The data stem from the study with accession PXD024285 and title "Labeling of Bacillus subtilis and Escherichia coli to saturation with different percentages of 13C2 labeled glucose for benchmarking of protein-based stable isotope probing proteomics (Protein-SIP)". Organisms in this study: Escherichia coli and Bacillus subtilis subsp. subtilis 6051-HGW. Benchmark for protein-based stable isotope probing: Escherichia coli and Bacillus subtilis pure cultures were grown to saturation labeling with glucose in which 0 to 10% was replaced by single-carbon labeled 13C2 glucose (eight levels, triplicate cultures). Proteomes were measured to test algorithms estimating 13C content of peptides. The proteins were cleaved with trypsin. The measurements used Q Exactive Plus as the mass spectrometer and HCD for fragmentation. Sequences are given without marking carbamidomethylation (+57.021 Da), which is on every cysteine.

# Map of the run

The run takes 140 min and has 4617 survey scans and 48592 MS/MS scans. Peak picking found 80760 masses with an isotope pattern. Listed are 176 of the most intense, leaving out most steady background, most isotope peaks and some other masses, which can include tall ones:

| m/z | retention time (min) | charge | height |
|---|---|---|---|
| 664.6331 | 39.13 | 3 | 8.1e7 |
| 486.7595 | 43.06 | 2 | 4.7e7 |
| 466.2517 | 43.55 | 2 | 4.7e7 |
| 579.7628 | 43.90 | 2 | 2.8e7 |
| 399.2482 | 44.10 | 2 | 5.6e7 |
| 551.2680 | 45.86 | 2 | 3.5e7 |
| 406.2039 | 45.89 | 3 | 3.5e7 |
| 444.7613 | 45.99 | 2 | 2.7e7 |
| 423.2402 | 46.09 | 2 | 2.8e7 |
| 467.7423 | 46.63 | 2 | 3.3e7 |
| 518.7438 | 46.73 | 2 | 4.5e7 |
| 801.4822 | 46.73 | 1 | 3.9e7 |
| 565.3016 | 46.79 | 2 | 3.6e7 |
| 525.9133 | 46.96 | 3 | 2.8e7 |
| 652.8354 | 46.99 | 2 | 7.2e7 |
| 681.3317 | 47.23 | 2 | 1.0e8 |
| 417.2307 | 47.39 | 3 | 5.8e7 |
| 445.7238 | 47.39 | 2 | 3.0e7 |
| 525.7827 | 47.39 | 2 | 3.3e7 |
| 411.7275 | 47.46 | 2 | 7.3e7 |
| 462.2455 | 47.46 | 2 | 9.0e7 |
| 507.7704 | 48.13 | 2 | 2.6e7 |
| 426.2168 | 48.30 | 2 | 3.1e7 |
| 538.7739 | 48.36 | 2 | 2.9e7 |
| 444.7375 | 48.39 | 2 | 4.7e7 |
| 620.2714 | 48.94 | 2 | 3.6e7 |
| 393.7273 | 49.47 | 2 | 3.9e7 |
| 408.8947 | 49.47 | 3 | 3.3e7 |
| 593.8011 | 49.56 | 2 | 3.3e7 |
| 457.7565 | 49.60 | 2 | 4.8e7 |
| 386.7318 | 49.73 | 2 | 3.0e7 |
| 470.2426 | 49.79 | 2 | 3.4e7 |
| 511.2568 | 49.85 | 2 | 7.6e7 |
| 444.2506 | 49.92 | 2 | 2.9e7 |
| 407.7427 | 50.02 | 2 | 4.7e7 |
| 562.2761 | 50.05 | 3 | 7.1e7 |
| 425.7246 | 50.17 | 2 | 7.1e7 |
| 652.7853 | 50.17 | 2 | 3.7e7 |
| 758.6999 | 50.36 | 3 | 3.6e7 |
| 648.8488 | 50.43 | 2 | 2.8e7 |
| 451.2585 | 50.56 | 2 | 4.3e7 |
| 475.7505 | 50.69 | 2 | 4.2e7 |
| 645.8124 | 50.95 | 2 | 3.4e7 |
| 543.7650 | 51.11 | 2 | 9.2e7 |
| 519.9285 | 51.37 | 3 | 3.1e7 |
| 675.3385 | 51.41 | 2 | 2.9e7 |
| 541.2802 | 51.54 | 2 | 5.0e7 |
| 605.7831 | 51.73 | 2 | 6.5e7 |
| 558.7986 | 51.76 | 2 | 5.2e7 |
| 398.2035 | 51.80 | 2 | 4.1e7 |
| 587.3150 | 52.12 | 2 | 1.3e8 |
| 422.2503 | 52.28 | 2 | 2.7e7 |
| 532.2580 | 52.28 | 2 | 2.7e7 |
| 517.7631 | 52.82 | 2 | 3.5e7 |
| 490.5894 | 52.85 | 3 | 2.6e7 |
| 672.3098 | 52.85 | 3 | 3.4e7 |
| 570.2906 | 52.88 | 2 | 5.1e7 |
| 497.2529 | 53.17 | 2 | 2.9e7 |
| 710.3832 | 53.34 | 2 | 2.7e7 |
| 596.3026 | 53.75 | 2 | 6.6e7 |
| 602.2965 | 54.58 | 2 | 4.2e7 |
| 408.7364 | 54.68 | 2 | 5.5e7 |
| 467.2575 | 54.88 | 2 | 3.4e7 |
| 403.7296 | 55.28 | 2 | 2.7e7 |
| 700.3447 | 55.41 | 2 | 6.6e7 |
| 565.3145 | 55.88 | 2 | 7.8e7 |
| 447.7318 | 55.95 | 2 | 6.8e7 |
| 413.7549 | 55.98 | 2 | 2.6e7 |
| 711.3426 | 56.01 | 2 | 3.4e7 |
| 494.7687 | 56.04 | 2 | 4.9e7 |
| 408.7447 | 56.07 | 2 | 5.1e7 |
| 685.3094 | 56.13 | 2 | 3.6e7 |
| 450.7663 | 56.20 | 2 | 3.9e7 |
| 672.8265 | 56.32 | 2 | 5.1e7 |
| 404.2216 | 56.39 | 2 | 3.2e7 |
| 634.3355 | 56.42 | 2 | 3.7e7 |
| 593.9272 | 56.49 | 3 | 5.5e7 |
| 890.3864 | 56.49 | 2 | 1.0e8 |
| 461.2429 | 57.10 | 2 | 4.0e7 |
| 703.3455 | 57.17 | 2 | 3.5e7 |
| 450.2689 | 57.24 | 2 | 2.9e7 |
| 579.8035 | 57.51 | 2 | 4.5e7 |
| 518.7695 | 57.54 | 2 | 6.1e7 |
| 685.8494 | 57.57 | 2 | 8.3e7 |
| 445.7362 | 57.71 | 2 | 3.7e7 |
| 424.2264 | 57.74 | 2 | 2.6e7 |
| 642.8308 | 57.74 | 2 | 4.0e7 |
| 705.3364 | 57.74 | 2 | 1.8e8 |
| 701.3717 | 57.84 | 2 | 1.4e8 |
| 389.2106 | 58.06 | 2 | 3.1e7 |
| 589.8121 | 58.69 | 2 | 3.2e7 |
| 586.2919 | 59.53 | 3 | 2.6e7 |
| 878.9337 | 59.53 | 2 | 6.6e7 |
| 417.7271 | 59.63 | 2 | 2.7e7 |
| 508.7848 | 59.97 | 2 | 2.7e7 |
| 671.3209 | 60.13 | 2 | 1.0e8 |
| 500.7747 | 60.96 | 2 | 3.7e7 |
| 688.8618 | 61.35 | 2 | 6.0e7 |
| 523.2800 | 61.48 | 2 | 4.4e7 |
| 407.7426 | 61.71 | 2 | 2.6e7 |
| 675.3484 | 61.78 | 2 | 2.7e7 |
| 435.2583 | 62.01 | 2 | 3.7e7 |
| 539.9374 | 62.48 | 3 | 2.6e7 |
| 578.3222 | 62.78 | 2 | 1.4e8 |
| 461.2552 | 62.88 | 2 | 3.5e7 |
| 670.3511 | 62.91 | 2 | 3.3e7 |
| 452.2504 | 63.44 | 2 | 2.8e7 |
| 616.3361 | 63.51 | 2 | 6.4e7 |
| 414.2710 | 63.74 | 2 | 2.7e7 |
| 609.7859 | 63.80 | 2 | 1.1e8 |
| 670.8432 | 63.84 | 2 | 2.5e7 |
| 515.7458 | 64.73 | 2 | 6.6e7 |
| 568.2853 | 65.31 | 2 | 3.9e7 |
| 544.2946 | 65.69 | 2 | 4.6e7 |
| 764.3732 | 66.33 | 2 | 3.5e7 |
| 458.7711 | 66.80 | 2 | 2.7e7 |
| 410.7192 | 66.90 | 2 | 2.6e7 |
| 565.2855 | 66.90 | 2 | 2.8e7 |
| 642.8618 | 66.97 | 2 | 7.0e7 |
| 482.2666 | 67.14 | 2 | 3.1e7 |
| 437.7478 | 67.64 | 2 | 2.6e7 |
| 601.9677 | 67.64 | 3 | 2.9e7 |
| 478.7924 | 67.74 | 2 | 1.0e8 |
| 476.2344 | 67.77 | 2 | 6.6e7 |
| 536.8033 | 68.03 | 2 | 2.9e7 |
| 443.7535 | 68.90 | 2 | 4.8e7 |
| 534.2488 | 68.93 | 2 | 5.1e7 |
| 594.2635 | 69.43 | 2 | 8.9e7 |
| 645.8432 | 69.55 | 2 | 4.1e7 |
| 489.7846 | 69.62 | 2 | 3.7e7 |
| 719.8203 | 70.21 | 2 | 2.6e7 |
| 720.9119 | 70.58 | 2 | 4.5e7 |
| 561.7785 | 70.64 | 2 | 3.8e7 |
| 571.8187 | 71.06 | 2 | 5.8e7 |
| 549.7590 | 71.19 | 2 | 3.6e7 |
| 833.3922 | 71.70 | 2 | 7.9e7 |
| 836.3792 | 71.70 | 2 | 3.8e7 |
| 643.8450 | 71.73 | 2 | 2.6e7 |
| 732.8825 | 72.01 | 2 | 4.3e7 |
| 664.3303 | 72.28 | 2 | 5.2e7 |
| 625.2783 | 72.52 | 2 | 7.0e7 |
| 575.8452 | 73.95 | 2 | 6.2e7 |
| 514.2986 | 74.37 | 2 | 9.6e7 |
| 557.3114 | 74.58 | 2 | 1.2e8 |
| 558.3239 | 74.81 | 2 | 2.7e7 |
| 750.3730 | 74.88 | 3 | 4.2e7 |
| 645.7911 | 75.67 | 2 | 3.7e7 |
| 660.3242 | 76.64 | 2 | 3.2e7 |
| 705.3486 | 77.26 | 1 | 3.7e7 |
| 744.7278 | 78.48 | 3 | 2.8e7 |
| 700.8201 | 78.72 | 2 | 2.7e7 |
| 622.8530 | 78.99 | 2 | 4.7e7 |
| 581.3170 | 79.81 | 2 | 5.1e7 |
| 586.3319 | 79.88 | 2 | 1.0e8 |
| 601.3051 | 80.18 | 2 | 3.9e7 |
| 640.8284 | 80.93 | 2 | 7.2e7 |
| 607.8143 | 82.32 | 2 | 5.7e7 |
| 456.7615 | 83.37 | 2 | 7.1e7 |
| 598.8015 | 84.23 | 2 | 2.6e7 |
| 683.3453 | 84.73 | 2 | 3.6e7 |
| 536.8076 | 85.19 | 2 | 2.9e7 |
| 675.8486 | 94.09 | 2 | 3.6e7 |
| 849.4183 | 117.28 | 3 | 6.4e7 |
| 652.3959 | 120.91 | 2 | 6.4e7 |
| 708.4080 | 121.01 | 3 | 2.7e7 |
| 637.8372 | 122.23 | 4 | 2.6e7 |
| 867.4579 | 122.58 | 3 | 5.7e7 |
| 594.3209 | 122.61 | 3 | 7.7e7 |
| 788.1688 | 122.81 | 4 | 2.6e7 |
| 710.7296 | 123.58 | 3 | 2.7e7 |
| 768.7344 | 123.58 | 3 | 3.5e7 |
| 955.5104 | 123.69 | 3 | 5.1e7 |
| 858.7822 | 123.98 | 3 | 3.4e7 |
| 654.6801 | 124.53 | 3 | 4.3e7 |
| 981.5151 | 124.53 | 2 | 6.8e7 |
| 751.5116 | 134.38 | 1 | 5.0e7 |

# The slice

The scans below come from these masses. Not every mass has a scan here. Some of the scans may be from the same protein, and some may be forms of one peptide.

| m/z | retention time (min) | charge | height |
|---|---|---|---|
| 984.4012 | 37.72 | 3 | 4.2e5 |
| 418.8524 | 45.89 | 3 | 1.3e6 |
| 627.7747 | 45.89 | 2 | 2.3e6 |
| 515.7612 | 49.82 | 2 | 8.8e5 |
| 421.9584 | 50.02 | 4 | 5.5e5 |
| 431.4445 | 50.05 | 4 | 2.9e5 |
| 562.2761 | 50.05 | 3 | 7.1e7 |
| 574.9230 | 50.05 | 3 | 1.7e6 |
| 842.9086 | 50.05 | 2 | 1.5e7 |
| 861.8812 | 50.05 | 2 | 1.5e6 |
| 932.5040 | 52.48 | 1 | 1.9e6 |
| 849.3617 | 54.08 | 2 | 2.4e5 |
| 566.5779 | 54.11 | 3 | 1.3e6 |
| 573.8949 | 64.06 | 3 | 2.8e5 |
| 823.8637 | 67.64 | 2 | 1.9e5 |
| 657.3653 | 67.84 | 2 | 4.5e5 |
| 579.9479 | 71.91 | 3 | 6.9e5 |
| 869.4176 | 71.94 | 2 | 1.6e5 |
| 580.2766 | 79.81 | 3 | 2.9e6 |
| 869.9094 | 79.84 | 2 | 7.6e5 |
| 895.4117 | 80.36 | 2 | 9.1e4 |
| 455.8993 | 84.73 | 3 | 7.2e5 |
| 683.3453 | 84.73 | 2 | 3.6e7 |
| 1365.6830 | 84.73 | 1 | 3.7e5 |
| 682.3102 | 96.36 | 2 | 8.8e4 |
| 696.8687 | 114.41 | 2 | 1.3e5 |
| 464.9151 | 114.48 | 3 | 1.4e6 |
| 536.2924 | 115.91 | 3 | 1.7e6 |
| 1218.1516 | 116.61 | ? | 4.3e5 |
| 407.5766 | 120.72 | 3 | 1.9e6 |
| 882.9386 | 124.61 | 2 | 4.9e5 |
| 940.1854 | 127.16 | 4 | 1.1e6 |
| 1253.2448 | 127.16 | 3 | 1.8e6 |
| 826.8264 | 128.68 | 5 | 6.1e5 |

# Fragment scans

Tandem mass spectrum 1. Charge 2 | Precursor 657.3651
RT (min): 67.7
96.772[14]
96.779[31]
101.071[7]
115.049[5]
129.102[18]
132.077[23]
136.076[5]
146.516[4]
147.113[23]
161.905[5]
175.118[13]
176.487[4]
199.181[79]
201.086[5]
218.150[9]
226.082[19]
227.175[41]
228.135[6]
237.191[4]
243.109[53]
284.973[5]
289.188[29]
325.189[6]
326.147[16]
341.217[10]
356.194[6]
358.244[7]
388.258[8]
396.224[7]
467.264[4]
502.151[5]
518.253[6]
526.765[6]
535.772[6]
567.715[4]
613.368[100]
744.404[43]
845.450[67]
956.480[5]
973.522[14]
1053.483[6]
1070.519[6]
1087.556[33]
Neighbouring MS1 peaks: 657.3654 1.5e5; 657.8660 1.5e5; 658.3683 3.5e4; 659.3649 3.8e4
Rank 1: ILNQTMPQVAAK
Reliability: high
Fragment assignments:
613.368 y6
199.181 a2
845.450 y8
243.109 internal-NQ
744.404 y7
227.175 b2
1087.556 y10
289.188 y3
147.113 y1
129.102 y1-H2O
973.522 y9
341.217 b3
218.150 y2
388.258 y4
396.224 internal-PQVA
101.071 immonium Q
325.189 internal-PQV
1070.519 y10-NH3
228.135 internal-LN
356.194 internal-LNQ
535.772 y10-NH3^2+
956.480 y9-NH3
467.264 internal-PQVAA

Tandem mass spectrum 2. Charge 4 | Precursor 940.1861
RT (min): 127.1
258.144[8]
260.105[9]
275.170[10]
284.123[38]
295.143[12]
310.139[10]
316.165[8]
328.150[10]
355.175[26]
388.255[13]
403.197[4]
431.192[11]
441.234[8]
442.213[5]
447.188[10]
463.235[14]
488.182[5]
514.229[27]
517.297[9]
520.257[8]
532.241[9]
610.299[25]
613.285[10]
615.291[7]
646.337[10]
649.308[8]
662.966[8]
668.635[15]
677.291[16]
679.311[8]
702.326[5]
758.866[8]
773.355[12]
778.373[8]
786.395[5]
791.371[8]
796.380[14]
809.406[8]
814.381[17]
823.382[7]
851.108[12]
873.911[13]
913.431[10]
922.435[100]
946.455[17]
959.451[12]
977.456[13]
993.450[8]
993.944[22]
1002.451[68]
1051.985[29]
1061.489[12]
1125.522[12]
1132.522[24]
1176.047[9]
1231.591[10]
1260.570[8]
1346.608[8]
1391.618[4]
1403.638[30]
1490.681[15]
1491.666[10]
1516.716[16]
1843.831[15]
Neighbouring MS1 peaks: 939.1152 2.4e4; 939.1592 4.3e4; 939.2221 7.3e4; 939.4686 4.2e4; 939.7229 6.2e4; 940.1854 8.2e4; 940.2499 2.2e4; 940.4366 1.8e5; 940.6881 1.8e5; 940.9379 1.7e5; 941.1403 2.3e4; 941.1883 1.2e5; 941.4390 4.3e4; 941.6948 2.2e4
Rank 1: WSVFFFYPADFTFVCPTELGDVADHYEELQK
Reliability: high
Fragment assignments:
922.435 y16^2+
1002.451 y17^2+
284.123 internal-PAD
1403.638 y12
1051.985 y18^2+
355.175 b3-H2O
1132.522 y9
993.944 y17-NH3^2+
946.455 y7
814.381 b6
1516.716 y13
1490.681 b12-H2O
668.635 y17^3+
796.380 b6-H2O
977.456 b7
388.255 y3
873.911 y15^2+
1061.489 y8
959.451 b7-H2O
295.143 internal-FF
1125.522 y19^2+
431.192 internal-PADF
1231.591 y10
646.337 y5
913.431 y16-H2O^2+
275.170 y2
447.188 internal-YPAD
328.150 internal-PTE
613.285 internal-PTELGD
310.139 internal-PTE-H2O
1176.047 y20^2+
532.241 internal-PADFT
517.297 y4
260.105 internal-VC
649.308 b5-H2O
520.257 b4
679.311 internal-PADFTF
758.866 y13^2+
1346.608 y11
1260.570 b10
258.144 y2-NH3
441.234 internal-PTEL
809.406 y6
993.450 y17-H2O^2+
823.382 y14^2+
615.291 y16^3+
488.182 internal-CPTE
702.326 y12^2+
442.213 internal-FFF
786.395 a6

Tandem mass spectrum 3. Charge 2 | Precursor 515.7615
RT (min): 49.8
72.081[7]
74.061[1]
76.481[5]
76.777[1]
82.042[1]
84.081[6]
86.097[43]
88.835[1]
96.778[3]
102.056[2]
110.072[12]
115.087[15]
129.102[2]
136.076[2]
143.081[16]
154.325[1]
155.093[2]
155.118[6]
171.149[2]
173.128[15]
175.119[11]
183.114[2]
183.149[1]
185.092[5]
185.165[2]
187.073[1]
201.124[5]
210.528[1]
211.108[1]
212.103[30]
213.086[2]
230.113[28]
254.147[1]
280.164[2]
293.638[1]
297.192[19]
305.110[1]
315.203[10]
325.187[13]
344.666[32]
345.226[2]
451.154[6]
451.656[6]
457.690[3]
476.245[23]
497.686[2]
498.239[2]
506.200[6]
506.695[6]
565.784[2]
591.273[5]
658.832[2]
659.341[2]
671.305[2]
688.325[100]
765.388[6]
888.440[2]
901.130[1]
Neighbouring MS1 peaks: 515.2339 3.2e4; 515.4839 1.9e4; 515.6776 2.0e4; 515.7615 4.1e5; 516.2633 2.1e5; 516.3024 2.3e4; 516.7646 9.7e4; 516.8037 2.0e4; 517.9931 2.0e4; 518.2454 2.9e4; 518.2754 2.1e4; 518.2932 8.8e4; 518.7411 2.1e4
Rank 1: AASIPDATER
Reliability: high
Fragment assignments:
688.325 y6
86.097 immonium L/I
344.666 y6^2+
212.103 b3-H2O
230.113 b3
476.245 y4
143.081 b2
173.128 internal-SI-CO
115.087 a2
325.187 b4-H2O
175.119 y1
591.273 y5
185.092 internal-PD-CO
201.124 internal-SI
671.305 y6-NH3
183.114 internal-SI-H2O
213.086 internal-PD
888.440 y8
102.056 immonium E
187.073 internal-DA
74.061 immonium T

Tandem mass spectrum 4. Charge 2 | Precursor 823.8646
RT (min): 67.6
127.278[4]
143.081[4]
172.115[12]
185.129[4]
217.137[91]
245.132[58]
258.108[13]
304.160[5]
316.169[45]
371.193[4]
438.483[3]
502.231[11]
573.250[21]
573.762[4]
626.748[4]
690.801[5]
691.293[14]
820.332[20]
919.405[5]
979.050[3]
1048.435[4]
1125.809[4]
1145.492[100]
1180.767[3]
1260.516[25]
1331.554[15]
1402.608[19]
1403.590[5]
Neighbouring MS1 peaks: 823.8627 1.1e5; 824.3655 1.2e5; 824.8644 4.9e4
Rank 1: MLAADPEVEEEEER
Reliability: high
Fragment assignments:
1145.492 y9
217.137 a2
245.132 b2
316.169 b3
1260.516 y10
573.250 y9^2+
820.332 y6
1402.608 y12
1331.554 y11
691.293 y5
258.108 internal-AAD
502.231 b5
919.405 y7
304.160 y2
371.193 internal-LAAD
185.129 internal-LA
143.081 internal-AA
1048.435 y8

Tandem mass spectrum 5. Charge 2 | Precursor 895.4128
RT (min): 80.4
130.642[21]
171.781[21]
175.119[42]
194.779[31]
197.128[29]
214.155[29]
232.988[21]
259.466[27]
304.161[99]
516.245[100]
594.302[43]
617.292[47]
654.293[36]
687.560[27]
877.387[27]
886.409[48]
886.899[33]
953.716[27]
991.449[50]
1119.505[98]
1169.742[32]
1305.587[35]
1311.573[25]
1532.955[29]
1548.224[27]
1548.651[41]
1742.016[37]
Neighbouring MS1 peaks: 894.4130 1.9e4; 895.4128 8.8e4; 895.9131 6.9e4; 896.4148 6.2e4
Rank 1: QLENWGATCITPDER
Reliability: high
Fragment assignments:
516.245 y4
304.161 y2
1119.505 y10
991.449 y8
886.409 precursor-H2O^2+
617.292 y5
175.119 y1
1548.651 y13
654.293 b5-NH3
1305.587 y11
886.899 precursor-NH3^2+
214.155 a2

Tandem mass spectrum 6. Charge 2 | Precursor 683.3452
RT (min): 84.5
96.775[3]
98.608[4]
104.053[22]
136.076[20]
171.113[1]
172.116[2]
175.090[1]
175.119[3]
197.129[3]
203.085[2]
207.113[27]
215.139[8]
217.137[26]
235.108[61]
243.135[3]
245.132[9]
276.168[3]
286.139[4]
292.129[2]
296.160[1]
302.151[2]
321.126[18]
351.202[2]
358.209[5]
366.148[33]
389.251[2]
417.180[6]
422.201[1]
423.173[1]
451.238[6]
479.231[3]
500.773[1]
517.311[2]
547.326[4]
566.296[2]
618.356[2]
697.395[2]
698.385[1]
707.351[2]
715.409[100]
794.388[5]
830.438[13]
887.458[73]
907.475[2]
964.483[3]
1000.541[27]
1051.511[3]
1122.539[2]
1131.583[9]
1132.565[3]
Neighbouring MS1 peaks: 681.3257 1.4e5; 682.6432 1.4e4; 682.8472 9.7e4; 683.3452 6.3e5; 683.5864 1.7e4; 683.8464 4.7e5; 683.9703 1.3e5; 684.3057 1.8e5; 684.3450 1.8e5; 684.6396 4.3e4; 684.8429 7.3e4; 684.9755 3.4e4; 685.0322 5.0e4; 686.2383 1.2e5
Rank 1: YAMIGDPTGALTR
Reliability: high
Fragment assignments:
715.409 y7
887.458 y9
235.108 b2
366.148 b3
1000.541 y10
207.113 a2
217.137 internal-MI-CO
104.053 immonium M
136.076 immonium Y
830.438 y8
1131.583 y11
245.132 internal-MI
215.139 internal-LT
417.180 internal-MIGD
451.238 a4
358.209 y7^2+
286.139 internal-IGD
175.119 y1
197.129 internal-LT-H2O
479.231 b4
276.168 y2
517.311 y5
389.251 y3
618.356 y6
203.085 internal-AM
566.296 y11^2+
697.395 y7-H2O
302.151 internal-MIG
175.090 internal-AM-CO
698.385 y7-NH3
500.773 y10^2+
171.113 internal-IG
Looks chimeric with: ELASGLSCPVGFK, 2+, precursor 682.85. Ions: b2 243.135, y3 351.202, y5 547.326, y6 707.351, y7 794.388, y8 907.475

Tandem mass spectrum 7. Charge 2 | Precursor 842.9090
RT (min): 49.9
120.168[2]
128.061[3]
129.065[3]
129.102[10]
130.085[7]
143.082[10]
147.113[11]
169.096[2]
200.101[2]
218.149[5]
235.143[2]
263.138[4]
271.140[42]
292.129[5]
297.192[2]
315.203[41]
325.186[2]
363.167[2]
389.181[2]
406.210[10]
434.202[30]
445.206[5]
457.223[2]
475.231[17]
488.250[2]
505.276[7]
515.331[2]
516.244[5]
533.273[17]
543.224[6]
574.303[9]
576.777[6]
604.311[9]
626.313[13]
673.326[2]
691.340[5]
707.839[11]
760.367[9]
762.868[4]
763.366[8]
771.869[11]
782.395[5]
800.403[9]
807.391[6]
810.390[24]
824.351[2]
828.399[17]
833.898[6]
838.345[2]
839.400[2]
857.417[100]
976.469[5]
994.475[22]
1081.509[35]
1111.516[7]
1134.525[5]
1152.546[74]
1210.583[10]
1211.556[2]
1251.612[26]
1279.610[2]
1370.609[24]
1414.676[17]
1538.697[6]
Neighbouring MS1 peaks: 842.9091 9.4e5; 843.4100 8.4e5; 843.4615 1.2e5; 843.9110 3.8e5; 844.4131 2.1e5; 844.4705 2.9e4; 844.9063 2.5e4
Rank 1: AAQYVASHPGEVCPAK
Reliability: high
Fragment assignments:
857.417 y8
1152.546 y11
271.140 b3
315.203 y3
1081.509 y10
434.202 b4
1251.612 y12
1370.609 b13
810.390 b8-H2O
994.475 y9
828.399 b8
533.273 b5
1414.676 y13
475.231 y4
626.313 y12^2+
771.869 y14^2+
147.113 y1
707.839 y13^2+
143.082 b2
406.210 a4
1210.583 b12
129.102 y1-H2O
574.303 y5
604.311 b6
760.367 y7
800.403 a8
1111.516 b11
505.276 a5
130.085 y1-NH3
833.898 precursor-H2O^2+
807.391 y15^2+
576.777 y11^2+
543.224 internal-PGEVC
1538.697 b15
218.149 y2
976.469 y9-H2O
292.129 internal-QY
516.244 b5-NH3
691.340 b7
1134.525 y11-H2O
762.868 y14-H2O^2+
263.138 internal-YV
673.326 b7-H2O
363.167 internal-AQY
235.143 internal-YV-CO
297.192 y3-H2O
200.101 internal-AQ
457.223 y4-H2O
169.096 internal-PA
839.400 y8-H2O

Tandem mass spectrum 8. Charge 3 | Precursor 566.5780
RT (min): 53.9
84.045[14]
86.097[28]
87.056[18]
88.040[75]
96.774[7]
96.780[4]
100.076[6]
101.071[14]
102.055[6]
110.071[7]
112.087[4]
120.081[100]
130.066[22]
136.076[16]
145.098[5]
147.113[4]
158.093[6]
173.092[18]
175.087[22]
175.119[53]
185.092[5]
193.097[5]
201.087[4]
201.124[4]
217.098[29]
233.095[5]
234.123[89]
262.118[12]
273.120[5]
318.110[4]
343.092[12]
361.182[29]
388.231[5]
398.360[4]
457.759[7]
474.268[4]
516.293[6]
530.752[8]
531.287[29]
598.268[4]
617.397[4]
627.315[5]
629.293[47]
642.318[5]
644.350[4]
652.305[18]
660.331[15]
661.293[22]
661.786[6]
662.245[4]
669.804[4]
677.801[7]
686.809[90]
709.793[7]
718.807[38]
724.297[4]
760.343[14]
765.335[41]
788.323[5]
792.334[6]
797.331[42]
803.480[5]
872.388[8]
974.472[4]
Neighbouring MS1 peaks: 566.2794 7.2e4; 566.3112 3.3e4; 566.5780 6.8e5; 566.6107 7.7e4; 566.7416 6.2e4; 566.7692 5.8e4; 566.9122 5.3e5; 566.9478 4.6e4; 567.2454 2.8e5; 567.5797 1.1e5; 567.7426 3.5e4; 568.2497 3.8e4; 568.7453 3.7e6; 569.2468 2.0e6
Rank 1: NFDNM(ox)REDEGLADR
Reliability: high
Fragment assignments:
120.081 immonium F
686.809 y12-CH4SO^2+
234.123 a2
88.040 immonium D
175.119 y1
629.293 y11-CH4SO^2+
718.807 y12^2+
531.287 y5
361.182 y3
86.097 immonium L/I
661.293 y11^2+
87.056 a1
660.331 y6
760.343 y13-CH4SO^2+
84.045 immonium E-H2O
262.118 b2
530.752 y9^2+
792.334 y13^2+
158.093 y1-NH3
102.055 immonium E
273.120 y2-NH3
642.318 y6-H2O
474.268 y4
112.087 immonium R-NH3

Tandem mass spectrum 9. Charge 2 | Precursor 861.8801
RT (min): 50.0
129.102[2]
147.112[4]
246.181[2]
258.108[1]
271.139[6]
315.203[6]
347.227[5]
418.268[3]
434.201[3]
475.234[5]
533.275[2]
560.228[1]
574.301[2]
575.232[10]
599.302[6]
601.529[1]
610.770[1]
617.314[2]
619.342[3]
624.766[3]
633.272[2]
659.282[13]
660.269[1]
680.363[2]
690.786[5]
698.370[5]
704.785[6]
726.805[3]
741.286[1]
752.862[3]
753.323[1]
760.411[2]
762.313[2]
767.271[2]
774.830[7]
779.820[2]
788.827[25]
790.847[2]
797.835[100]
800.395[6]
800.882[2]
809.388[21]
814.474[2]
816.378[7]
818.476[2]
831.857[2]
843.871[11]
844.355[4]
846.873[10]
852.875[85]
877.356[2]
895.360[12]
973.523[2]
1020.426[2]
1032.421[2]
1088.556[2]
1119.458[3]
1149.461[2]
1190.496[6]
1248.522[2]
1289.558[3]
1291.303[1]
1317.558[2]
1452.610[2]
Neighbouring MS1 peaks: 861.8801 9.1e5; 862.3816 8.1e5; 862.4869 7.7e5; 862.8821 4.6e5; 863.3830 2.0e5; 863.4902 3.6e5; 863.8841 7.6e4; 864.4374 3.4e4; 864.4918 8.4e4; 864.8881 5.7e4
Against scan 7, the neutral mass is about 37.94 Da heavier. Shared peaks include scan 7's b3, b4, b5, y1, y3, y4 and y5. Shifted by that mass: scan 7's b11 to 1149.461, b12 to 1248.522, y8 to 895.360, y9 to 1032.421, y10 to 1119.458.
Rank 1: AAQYVASHPGEVCPAK with a calcium ion in place of two protons (+37.947 Da) (unlocalised)
Reliability: fairly high
Fragment assignments:
852.875 precursor-H2O^2+
788.827 b15^2+
895.360 y8
575.232 b11^2+
1190.496 y11
315.203 y3
271.139 b3
704.785 b13^2+
475.234 y4
147.112 y1
1119.458 y10
624.766 b12^2+
1289.558 y12
726.805 y13^2+
434.201 b4
1248.522 b12
877.356 y8-H2O
1149.461 b11
779.820 b15-H2O^2+
129.102 y1-H2O
574.301 y5
790.847 y14^2+
533.275 b5
1032.421 y9
1452.610 y13
753.323 b14^2+
560.228 y10^2+
741.286 y6

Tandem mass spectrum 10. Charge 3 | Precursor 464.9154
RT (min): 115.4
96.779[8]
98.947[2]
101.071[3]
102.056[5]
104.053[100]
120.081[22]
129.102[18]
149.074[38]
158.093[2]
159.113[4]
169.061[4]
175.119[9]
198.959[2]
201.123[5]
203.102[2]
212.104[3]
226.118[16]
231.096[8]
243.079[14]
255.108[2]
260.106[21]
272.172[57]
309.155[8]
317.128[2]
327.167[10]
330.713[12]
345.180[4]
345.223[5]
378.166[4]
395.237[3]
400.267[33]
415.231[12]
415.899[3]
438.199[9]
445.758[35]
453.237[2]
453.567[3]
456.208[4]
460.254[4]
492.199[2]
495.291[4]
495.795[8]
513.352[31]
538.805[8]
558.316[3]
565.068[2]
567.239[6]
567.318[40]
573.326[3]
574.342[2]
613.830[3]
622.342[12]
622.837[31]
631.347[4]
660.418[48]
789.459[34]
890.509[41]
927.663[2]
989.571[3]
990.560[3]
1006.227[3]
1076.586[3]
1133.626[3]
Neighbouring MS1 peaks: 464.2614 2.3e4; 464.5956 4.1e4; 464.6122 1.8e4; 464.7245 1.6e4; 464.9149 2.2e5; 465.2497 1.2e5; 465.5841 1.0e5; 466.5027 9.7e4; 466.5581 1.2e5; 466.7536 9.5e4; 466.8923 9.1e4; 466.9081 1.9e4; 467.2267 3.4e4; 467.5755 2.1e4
Rank 1: MQGSVTEFLKPR
Reliability: high
Fragment assignments:
104.053 immonium M
272.172 y2
660.418 y5
890.509 y7
567.318 y10^2+
445.758 y7^2+
789.459 y6
400.267 y3
513.352 y4
622.837 y11-NH3^2+
120.081 immonium F
260.106 b2
243.079 b2-NH3
622.342 y11-H2O^2+
330.713 y5^2+
175.119 y1
538.805 y9^2+
231.096 internal-TE
201.123 internal-VT
102.056 immonium E
631.347 y11^2+
378.166 internal-TEF
495.291 y8^2+
395.237 y6^2+
989.571 y8
558.316 y10-H2O^2+
1133.626 y10
101.071 immonium Q
203.102 internal-TE-CO
317.128 b3
158.093 y1-NH3

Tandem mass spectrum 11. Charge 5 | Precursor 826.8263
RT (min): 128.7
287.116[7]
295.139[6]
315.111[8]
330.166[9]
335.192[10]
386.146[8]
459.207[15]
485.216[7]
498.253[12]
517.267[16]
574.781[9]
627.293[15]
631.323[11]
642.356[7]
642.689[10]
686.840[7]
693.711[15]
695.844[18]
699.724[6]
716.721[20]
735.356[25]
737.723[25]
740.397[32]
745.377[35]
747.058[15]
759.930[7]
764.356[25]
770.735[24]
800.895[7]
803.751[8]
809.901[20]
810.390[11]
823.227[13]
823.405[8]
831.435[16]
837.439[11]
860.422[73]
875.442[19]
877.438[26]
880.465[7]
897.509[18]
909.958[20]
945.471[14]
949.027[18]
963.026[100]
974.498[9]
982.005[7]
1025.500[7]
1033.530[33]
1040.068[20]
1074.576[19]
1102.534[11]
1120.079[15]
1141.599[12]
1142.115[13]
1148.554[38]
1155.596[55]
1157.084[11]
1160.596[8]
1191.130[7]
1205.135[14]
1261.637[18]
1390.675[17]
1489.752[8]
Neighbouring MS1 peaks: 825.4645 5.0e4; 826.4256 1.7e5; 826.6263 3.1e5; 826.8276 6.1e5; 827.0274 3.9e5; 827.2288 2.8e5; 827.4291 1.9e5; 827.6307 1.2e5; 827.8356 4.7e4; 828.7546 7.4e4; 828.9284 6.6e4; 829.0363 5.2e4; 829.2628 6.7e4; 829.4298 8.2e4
Rank 1: GFGHTLGNALRRILLSSMPGCAVTEVEIDGVLHEYSTK as its M+2 isotope
Reliability: fairly high
Fragment assignments:
963.026 b18^2+
860.422 y15^2+
1155.596 b22^2+
1148.554 y10
745.377 y13^2+
1033.530 y9
877.438 y7
764.356 y6
735.356 y20^3+
770.735 b22^3+
809.901 y14^2+
909.958 y16^2+
1040.068 b20^2+
695.844 y12^2+
897.509 b17^2+
1261.637 y11
1390.675 y12
517.267 y9^2+
1120.079 b21^2+
747.058 b21^3+
627.293 y5
693.711 b20^3+
459.207 internal-TEVE
945.471 y17^2+
1205.135 b23^2+
498.253 y4
631.323 y11^2+
1102.534 y20^2+
837.439 b24^3+
335.192 y3
642.689 b18^3+ M+1
574.781 y10^2+
330.166 internal-VTE
803.751 b23^3+
386.146 internal-PGCA
315.111 internal-PGC
1489.752 y13
642.356 b18^3+
485.216 internal-PGCAV
1025.500 y18^2+
686.840 y12-H2O^2+
800.895 y14-H2O^2+

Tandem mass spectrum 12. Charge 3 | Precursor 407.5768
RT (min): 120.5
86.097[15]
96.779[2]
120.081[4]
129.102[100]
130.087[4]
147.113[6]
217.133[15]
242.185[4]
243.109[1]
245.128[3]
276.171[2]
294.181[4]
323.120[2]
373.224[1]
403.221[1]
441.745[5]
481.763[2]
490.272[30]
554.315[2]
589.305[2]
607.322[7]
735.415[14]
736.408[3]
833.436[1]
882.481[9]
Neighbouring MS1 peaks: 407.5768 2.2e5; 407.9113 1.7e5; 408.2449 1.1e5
Rank 1: IKPFKNQAFK
Reliability: high
Fragment assignments:
129.102 y1-H2O
490.272 y8^2+
217.133 internal-PF-CO
86.097 immonium L/I
735.415 y6
882.481 y7
607.322 y5
147.113 y1
441.745 y7^2+
294.181 y2
120.081 immonium F
130.087 y1-NH3
242.185 b2
245.128 internal-PF
276.171 y2-H2O
481.763 y8-NH3^2+
554.315 y9^2+
243.109 internal-NQ
373.224 internal-KPF

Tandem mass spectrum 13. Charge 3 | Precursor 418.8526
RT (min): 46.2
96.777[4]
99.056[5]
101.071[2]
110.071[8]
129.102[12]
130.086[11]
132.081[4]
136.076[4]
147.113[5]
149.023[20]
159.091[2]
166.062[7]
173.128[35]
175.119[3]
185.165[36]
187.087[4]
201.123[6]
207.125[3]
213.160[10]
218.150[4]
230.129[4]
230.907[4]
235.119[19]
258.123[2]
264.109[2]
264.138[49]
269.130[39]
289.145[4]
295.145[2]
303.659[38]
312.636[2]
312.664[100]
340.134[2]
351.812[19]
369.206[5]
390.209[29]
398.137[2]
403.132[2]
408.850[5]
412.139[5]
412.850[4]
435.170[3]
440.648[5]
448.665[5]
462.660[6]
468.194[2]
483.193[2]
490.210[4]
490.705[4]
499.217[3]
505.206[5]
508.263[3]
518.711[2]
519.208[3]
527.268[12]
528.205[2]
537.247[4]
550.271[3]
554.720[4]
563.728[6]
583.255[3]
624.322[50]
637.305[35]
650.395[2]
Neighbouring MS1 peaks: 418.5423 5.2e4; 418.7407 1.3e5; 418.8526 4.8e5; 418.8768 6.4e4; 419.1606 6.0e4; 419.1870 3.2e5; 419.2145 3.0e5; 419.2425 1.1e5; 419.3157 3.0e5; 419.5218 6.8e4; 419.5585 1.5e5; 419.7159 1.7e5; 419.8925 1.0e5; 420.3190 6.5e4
Rank 1: no reliable match

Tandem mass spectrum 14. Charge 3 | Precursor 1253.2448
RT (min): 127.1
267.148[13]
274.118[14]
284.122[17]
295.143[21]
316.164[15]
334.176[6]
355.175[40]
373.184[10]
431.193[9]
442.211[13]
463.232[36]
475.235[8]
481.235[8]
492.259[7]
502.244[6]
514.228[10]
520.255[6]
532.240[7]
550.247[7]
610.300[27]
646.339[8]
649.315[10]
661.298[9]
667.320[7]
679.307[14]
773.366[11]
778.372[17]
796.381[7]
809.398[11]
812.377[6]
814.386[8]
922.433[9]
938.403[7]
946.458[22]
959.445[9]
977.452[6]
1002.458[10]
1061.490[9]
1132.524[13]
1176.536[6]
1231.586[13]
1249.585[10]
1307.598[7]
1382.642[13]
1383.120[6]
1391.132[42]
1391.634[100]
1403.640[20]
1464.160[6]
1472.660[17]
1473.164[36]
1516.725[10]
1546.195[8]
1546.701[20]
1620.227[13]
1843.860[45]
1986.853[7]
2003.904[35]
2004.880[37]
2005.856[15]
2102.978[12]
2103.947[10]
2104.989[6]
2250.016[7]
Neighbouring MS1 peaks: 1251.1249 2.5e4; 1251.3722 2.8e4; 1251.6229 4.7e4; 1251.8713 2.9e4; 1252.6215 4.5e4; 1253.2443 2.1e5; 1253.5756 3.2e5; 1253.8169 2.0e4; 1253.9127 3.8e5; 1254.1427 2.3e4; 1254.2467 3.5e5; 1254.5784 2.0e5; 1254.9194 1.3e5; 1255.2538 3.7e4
Same neutral mass as scan 2, at another charge and at about the same time. Shared peaks include scan 2's y7, y8, y9, y10, y12, y13, y16^2+ and y17^2+.
Rank 1: WSVFFFYPADFTFVCPTELGDVADHYEELQK
Reliability: high
Fragment assignments:
1391.634 y24^2+ M+1
1843.860 y16
1391.132 y24^2+
355.175 b3-H2O
1473.164 y25^2+ M+1
2003.904 y17
946.458 y7
295.143 internal-FF
1546.701 y26^2+ M+1
1403.640 y12
284.122 internal-PAD
1472.660 y25^2+
316.164 internal-SVF-H2O
679.307 internal-PADFTF
274.118 b2
1231.586 y10
442.211 internal-FFF
1132.524 y9
267.148 internal-FF-CO
1382.642 y24-NH3^2+
2102.978 y18
809.398 y6
1516.725 y13
649.315 b5-H2O
1002.458 y17^2+
373.184 b3
1249.585 y21^2+
1061.490 y8
959.445 b7-H2O
922.433 y16^2+
431.193 internal-PADF
814.386 b6
646.339 y5
1546.195 y26^2+
532.240 internal-PADFT
1986.853 y17-NH3
2250.016 y19
492.259 a4
796.381 b6-H2O
667.320 b5
334.176 internal-SVF
502.244 b4-H2O
520.255 b4
1464.160 y25-NH3^2+
977.452 b7

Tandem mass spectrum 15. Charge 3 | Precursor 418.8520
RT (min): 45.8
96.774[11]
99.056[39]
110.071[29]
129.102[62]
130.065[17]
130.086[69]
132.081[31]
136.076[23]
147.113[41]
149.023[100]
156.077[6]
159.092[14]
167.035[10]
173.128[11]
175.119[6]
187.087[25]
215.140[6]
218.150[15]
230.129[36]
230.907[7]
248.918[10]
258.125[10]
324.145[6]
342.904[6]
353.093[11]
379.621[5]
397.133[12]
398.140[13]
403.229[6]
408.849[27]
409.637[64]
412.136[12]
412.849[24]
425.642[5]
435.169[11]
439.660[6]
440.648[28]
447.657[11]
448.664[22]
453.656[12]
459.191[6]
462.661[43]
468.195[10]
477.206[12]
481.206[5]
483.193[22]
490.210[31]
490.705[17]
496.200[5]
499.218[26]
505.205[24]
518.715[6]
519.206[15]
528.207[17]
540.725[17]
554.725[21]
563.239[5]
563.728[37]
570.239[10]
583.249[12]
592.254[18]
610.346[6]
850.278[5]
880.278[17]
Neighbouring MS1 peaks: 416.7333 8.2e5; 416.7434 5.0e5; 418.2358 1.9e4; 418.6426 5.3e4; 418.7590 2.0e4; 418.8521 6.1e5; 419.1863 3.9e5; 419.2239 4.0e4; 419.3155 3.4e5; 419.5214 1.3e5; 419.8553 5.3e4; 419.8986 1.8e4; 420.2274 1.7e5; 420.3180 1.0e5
Rank 1: AWHSSSETIAK plus a calcium ion in place of two protons (+37.947 Da), site not determined
Reliability: fairly high
Fragment assignments:
130.086 y1-NH3
129.102 y1-H2O
462.661 b8^2+
147.113 y1
230.129 a2
490.210 y9-H2O^2+
110.071 immonium H
499.218 y9^2+
412.849 precursor-H2O^3+
554.725 b10^2+
592.254 y10^2+
490.705 y9-NH3^2+
218.150 y2
519.206 b9^2+
159.092 immonium W
453.656 b8-H2O^2+
583.249 y10-H2O^2+
412.136 b7^2+
258.125 b2

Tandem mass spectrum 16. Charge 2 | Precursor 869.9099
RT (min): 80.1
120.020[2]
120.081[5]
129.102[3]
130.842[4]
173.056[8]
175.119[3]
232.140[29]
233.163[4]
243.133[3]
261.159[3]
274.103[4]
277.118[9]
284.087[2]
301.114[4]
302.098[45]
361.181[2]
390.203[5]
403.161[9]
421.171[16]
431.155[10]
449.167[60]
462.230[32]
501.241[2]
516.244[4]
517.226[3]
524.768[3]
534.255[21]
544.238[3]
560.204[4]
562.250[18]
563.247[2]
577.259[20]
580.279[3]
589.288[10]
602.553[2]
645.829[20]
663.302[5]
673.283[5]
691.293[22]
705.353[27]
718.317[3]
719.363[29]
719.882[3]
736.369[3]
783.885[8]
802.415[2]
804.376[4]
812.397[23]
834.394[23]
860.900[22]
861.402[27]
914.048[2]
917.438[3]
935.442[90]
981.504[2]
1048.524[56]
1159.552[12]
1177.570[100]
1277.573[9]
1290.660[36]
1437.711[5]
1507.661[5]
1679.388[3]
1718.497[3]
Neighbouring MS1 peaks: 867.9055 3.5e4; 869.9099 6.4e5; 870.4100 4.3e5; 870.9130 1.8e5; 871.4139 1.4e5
Rank 1: N(deam)GEFIEITEKDTEGR
Reliability: high
Fragment assignments:
1177.570 y10
935.442 y8
449.167 b4
1048.524 y9
302.098 b3
1290.660 y11
462.230 y4
232.140 y2
719.363 y12^2+
861.402 precursor-NH3^2+
705.353 y6
812.397 y14^2+
834.394 y7
691.293 b6
860.900 precursor-H2O^2+
534.255 a5
645.829 y11^2+
577.259 y5
562.250 b5
421.171 a4
1159.552 y10-H2O
589.288 y10^2+
431.155 b4-H2O
277.118 internal-EF
173.056 b2
783.885 y13^2+
390.203 internal-EFI
663.302 a6
673.283 b6-H2O
120.081 immonium F
1437.711 y12
804.376 b7
233.163 internal-FI-CO
274.103 a3
175.119 y1
544.238 b5-H2O
580.279 y10-H2O^2+
917.438 y8-H2O
524.768 y9^2+
261.159 internal-FI
243.133 internal-IE
361.181 y3
284.087 b3-H2O

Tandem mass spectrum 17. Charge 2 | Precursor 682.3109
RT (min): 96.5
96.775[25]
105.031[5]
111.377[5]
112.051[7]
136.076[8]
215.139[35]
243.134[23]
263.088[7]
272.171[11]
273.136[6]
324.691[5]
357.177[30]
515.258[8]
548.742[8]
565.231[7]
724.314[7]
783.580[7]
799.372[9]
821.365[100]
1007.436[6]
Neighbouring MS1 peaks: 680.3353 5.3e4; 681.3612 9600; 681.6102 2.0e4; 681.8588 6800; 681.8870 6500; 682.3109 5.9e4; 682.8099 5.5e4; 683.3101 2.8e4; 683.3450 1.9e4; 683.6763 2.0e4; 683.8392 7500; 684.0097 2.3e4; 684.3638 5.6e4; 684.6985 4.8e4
Rank 1: LENWPPASIADE, carrying a sodium ion in place of a proton (+21.982 Da) at an undetermined site
Reliability: low
Fragment assignments:
821.365 y8
215.139 a2
357.177 b3
243.134 b2
724.314 y7
1007.436 y9

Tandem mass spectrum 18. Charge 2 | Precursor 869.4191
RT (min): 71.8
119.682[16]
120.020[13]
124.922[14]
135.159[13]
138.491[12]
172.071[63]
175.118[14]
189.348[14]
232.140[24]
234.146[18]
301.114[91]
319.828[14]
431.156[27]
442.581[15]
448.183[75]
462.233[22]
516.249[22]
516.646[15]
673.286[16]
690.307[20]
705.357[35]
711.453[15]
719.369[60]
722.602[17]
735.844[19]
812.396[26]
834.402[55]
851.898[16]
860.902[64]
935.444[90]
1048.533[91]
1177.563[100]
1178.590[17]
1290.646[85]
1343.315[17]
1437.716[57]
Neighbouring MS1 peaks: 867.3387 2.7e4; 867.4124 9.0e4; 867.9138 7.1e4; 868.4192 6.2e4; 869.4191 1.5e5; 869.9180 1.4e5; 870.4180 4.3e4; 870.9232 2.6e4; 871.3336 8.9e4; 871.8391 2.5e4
Against scan 16, this peptide measures about 0.98 Da lighter. The peaks in common include that scan's y7, y8, y9, y10, y11, y12, y12^2+ and y14^2+. Shifted by that mass: scan 16's b2 to 172.071, b3 to 301.114, b4 to 448.183, b6 to 690.307.
Rank 1: NGEFIEITEKDTEGR
Reliability: high
Fragment assignments:
1177.563 y10
301.114 b3
1048.533 y9
935.444 y8
1290.646 y11
448.183 b4
860.902 precursor-NH3^2+
172.071 b2
719.369 y12^2+
1437.716 y12
834.402 y7
705.357 y6
431.156 b4-NH3
812.396 y14^2+
232.140 y2
462.233 y4
516.249 y9-NH3^2+
690.307 b6
673.286 b6-NH3
175.118 y1

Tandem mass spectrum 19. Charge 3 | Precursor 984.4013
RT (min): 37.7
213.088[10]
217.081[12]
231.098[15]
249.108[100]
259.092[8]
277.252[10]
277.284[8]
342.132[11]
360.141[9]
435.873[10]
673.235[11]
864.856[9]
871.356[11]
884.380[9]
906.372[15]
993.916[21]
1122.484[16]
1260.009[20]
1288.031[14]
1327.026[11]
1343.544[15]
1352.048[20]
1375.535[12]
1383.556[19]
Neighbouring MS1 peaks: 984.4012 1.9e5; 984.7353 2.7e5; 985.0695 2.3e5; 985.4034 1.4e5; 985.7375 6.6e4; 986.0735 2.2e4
Rank 1: no confident match

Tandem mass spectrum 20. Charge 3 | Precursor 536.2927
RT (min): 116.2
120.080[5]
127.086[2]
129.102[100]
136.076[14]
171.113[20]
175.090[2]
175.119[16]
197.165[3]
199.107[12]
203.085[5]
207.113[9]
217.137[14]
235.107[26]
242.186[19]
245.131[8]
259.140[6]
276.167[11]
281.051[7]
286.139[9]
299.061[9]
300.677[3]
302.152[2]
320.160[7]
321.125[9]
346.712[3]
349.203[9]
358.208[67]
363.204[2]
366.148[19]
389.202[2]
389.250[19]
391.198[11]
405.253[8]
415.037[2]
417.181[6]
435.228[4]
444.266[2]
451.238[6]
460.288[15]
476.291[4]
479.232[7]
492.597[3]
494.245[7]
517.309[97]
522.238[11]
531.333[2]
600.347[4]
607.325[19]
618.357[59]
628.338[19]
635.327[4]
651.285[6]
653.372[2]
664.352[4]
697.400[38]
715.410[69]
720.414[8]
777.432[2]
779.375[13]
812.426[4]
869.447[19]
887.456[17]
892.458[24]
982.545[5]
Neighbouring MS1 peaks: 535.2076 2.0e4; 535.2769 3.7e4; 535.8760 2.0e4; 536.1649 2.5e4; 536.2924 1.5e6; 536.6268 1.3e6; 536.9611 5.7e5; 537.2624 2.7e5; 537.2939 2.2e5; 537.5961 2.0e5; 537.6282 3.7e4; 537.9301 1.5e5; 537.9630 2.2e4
Relative to scan 6, the neutral mass is about 241.18 Da heavier. The peaks in common include scan 6's y1, y2, y3, y5, y6, y7, y7^2+ and y9. Shifted by that mass: scan 6's b2 to 476.291 (b4 here), b3 to 607.325 (b5 here), b4 to 720.414 (b6 here).
Rank 1: IKYAMIGDPTGALTR
Reliability: high
Fragment assignments:
517.309 y5
715.410 y7
358.208 y7^2+
618.357 y6
697.400 y7-H2O
235.107 internal-YA
892.458 b8
171.113 internal-IG
607.325 b5
366.148 internal-YAM
242.186 b2
389.250 y3
869.447 y9-H2O
887.456 y9
175.119 y1
460.288 y4
136.076 immonium Y
217.137 internal-MI-CO
199.107 internal-PT
276.167 y2
286.139 internal-IGD
349.203 y7-H2O^2+
207.113 internal-YA-CO
405.253 b3
720.414 b6
245.131 internal-MI
479.232 internal-YAMI
494.245 internal-KYAM
417.181 internal-MIGD
259.140 y2-NH3
203.085 internal-AM
812.426 y8-H2O
600.347 y6-H2O
435.228 y9-H2O^2+
476.291 b4
300.677 y6-H2O^2+
777.432 b7
363.204 internal-KYA
302.152 internal-MIG
175.090 internal-AM-CO

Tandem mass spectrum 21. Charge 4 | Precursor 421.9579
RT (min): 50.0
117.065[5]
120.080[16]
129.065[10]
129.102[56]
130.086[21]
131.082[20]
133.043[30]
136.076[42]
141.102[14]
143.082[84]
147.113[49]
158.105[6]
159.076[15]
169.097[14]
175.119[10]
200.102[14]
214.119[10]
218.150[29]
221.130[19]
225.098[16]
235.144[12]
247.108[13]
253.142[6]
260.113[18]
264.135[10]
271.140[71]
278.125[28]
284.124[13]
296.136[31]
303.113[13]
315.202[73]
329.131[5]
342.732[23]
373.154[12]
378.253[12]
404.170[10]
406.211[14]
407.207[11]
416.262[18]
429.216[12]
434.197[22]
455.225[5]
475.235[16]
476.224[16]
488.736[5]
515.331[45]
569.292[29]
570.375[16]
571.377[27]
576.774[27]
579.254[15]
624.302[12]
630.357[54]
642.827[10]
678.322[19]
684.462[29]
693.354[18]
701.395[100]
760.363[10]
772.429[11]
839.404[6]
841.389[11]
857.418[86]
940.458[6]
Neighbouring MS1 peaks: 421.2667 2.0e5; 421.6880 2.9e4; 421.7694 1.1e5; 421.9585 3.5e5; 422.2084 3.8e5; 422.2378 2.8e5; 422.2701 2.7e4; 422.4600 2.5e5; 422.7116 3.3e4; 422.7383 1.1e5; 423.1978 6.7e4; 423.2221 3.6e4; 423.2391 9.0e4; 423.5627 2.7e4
Same neutral mass as scan 7, at another charge and at about the same time. The peaks in common include scan 7's b3, y1, y2, y3, y4, y7, y8 and y11^2+.
Rank 1: AAQYVASHPGEVCPAK
Reliability: high
Fragment assignments:
857.418 y8
143.082 b2
315.202 y3
271.140 b3
129.102 y1-H2O
147.113 y1
136.076 immonium Y
296.136 internal-ASH
133.043 immonium C(cam)
218.150 y2
278.125 internal-ASH-H2O
576.774 y11^2+
130.086 y1-NH3
475.235 y4
284.124 internal-PGE
429.216 y8^2+
760.363 y7
839.404 y8-H2O
158.105 y3^2+
488.736 y9-H2O^2+
Looks chimeric with: AAADVQLR, 2+, precursor 422.24. Ions: y1 175.119, b3 214.119, y3 416.262, y4 515.331, y5 630.357, y6 701.395, y7 772.429

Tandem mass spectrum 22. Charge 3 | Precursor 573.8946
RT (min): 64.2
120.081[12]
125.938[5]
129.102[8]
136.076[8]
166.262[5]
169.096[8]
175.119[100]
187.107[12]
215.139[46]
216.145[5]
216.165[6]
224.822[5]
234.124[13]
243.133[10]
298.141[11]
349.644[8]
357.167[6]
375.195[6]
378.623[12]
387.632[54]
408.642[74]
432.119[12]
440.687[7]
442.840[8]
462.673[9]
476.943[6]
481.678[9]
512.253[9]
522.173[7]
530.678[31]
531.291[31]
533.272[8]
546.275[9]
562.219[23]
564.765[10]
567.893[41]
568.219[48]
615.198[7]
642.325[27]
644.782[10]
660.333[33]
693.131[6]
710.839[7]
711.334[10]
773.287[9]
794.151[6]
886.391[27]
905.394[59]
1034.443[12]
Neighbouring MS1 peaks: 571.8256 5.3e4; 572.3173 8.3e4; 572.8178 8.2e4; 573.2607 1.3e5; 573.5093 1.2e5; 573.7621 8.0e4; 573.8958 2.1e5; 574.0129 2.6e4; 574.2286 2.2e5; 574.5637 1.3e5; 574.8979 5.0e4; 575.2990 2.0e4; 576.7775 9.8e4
Rank 1: NFDNMREDEGLADR with a calcium ion in place of two protons (+37.947 Da); the site is not settled
Reliability: low
Fragment assignments:
175.119 y1
408.642 b6^2+
568.219 precursor-NH3^3+
567.893 precursor-H2O^3+
660.333 y6
531.291 y5
530.678 b8^2+
886.391 y8-H2O
642.325 y6-H2O
234.124 a2
120.081 immonium F
644.782 y11-NH3^2+
773.287 b13^2+
615.198 b10-NH3^2+

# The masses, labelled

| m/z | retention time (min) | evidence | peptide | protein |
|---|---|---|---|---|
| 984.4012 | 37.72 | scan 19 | no label | - |
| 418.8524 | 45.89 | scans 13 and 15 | AWHSSSETIAK with a calcium ion in place of two protons (+37.947 Da) (unlocalised) | ahpC |
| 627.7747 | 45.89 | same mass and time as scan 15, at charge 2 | AWHSSSETIAK, carrying a calcium ion in place of two protons (+37.947 Da) at an undetermined site | ahpC |
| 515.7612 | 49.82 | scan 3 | AASIPDATER | murG |
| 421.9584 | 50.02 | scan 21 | AAQYVASHPGEVCPAK | ahpC |
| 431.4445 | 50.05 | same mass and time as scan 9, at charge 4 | AAQYVASHPGEVCPAK, carrying a calcium ion in place of two protons (+37.947 Da) at an undetermined site | ahpC |
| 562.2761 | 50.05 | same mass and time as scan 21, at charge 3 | AAQYVASHPGEVCPAK | ahpC |
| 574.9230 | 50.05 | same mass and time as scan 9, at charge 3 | AAQYVASHPGEVCPAK and a calcium ion in place of two protons (+37.947 Da), position not fixed by the fragments | ahpC |
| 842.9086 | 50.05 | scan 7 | AAQYVASHPGEVCPAK | ahpC |
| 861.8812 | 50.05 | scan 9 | AAQYVASHPGEVCPAK, carrying a calcium ion in place of two protons (+37.947 Da) at an undetermined site | ahpC |
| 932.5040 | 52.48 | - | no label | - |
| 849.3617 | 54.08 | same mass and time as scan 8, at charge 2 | NFDNM(ox)REDEGLADR | ahpC |
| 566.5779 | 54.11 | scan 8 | NFDNM(ox)REDEGLADR | ahpC |
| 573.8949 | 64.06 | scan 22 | NFDNMREDEGLADR + a calcium ion in place of two protons (+37.947 Da) (site open) (only a guess) | ahpC, if the peptide is right |
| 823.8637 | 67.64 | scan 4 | MLAADPEVEEEEER | rcsD |
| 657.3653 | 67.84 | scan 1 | ILNQTMPQVAAK | murG |
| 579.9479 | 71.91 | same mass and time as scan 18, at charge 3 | NGEFIEITEKDTEGR | ahpC |
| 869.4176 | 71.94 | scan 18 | NGEFIEITEKDTEGR | ahpC |
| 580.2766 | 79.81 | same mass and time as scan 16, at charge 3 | N(deam)GEFIEITEKDTEGR | ahpC |
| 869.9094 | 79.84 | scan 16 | N(deam)GEFIEITEKDTEGR | ahpC |
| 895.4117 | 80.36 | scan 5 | QLENWGATCITPDER | rcsD |
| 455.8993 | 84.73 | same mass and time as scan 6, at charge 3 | YAMIGDPTGALTR | ahpC |
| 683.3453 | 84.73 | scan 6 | YAMIGDPTGALTR | ahpC |
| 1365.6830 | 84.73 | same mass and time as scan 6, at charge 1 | YAMIGDPTGALTR | ahpC |
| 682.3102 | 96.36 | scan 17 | LENWPPASIADE with a sodium ion in place of a proton (+21.982 Da); the site is not settled (only a guess) | rpoA, if the peptide is right |
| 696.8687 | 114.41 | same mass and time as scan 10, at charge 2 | MQGSVTEFLKPR | rpoA |
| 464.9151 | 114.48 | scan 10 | MQGSVTEFLKPR | rpoA |
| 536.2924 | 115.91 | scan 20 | IKYAMIGDPTGALTR | ahpC |
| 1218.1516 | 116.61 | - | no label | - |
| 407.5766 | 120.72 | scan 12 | IKPFKNQAFK | ahpC |
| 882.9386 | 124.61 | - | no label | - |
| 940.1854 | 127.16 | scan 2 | WSVFFFYPADFTFVCPTELGDVADHYEELQK | ahpC |
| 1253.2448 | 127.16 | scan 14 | WSVFFFYPADFTFVCPTELGDVADHYEELQK | ahpC |
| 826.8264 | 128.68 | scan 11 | GFGHTLGNALRRILLSSMPGCAVTEVEIDGVLHEYSTK as its M+2 isotope | rpoA |

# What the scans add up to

- Scans 1 and 3: 2 peptides of UDP-N-acetylglucosamine--N-acetylmuramyl-(pentapeptide) pyrophosphoryl-undecaprenol N-acetylglucosamine transferase (murG, Q8X9Y8). These scans cover residues 196-207 and 335-344 of its 355 residues.
- Scans 2, 6, 7, 8, 9, 12, 14, 15, 16, 18, 20 and 21: 8 peptides of Alkyl hydroperoxide reductase C (ahpC, P0AE10). These scans cover residues 8-63, 81-120 and 154-169 of its 187 residues. Scan 22 may belong here too.
- Scans 4 and 5: 2 peptides of Phosphotransferase RcsD (rcsD, P39838). These scans cover residues 676-689 and 712-726 of its 890 residues.
- Scans 10 and 11: 2 peptides of DNA-directed RNA polymerase subunit alpha (rpoA, P0A7Z6). These scans cover residues 1-12 and 34-71 of its 329 residues. Scan 17 may belong here too.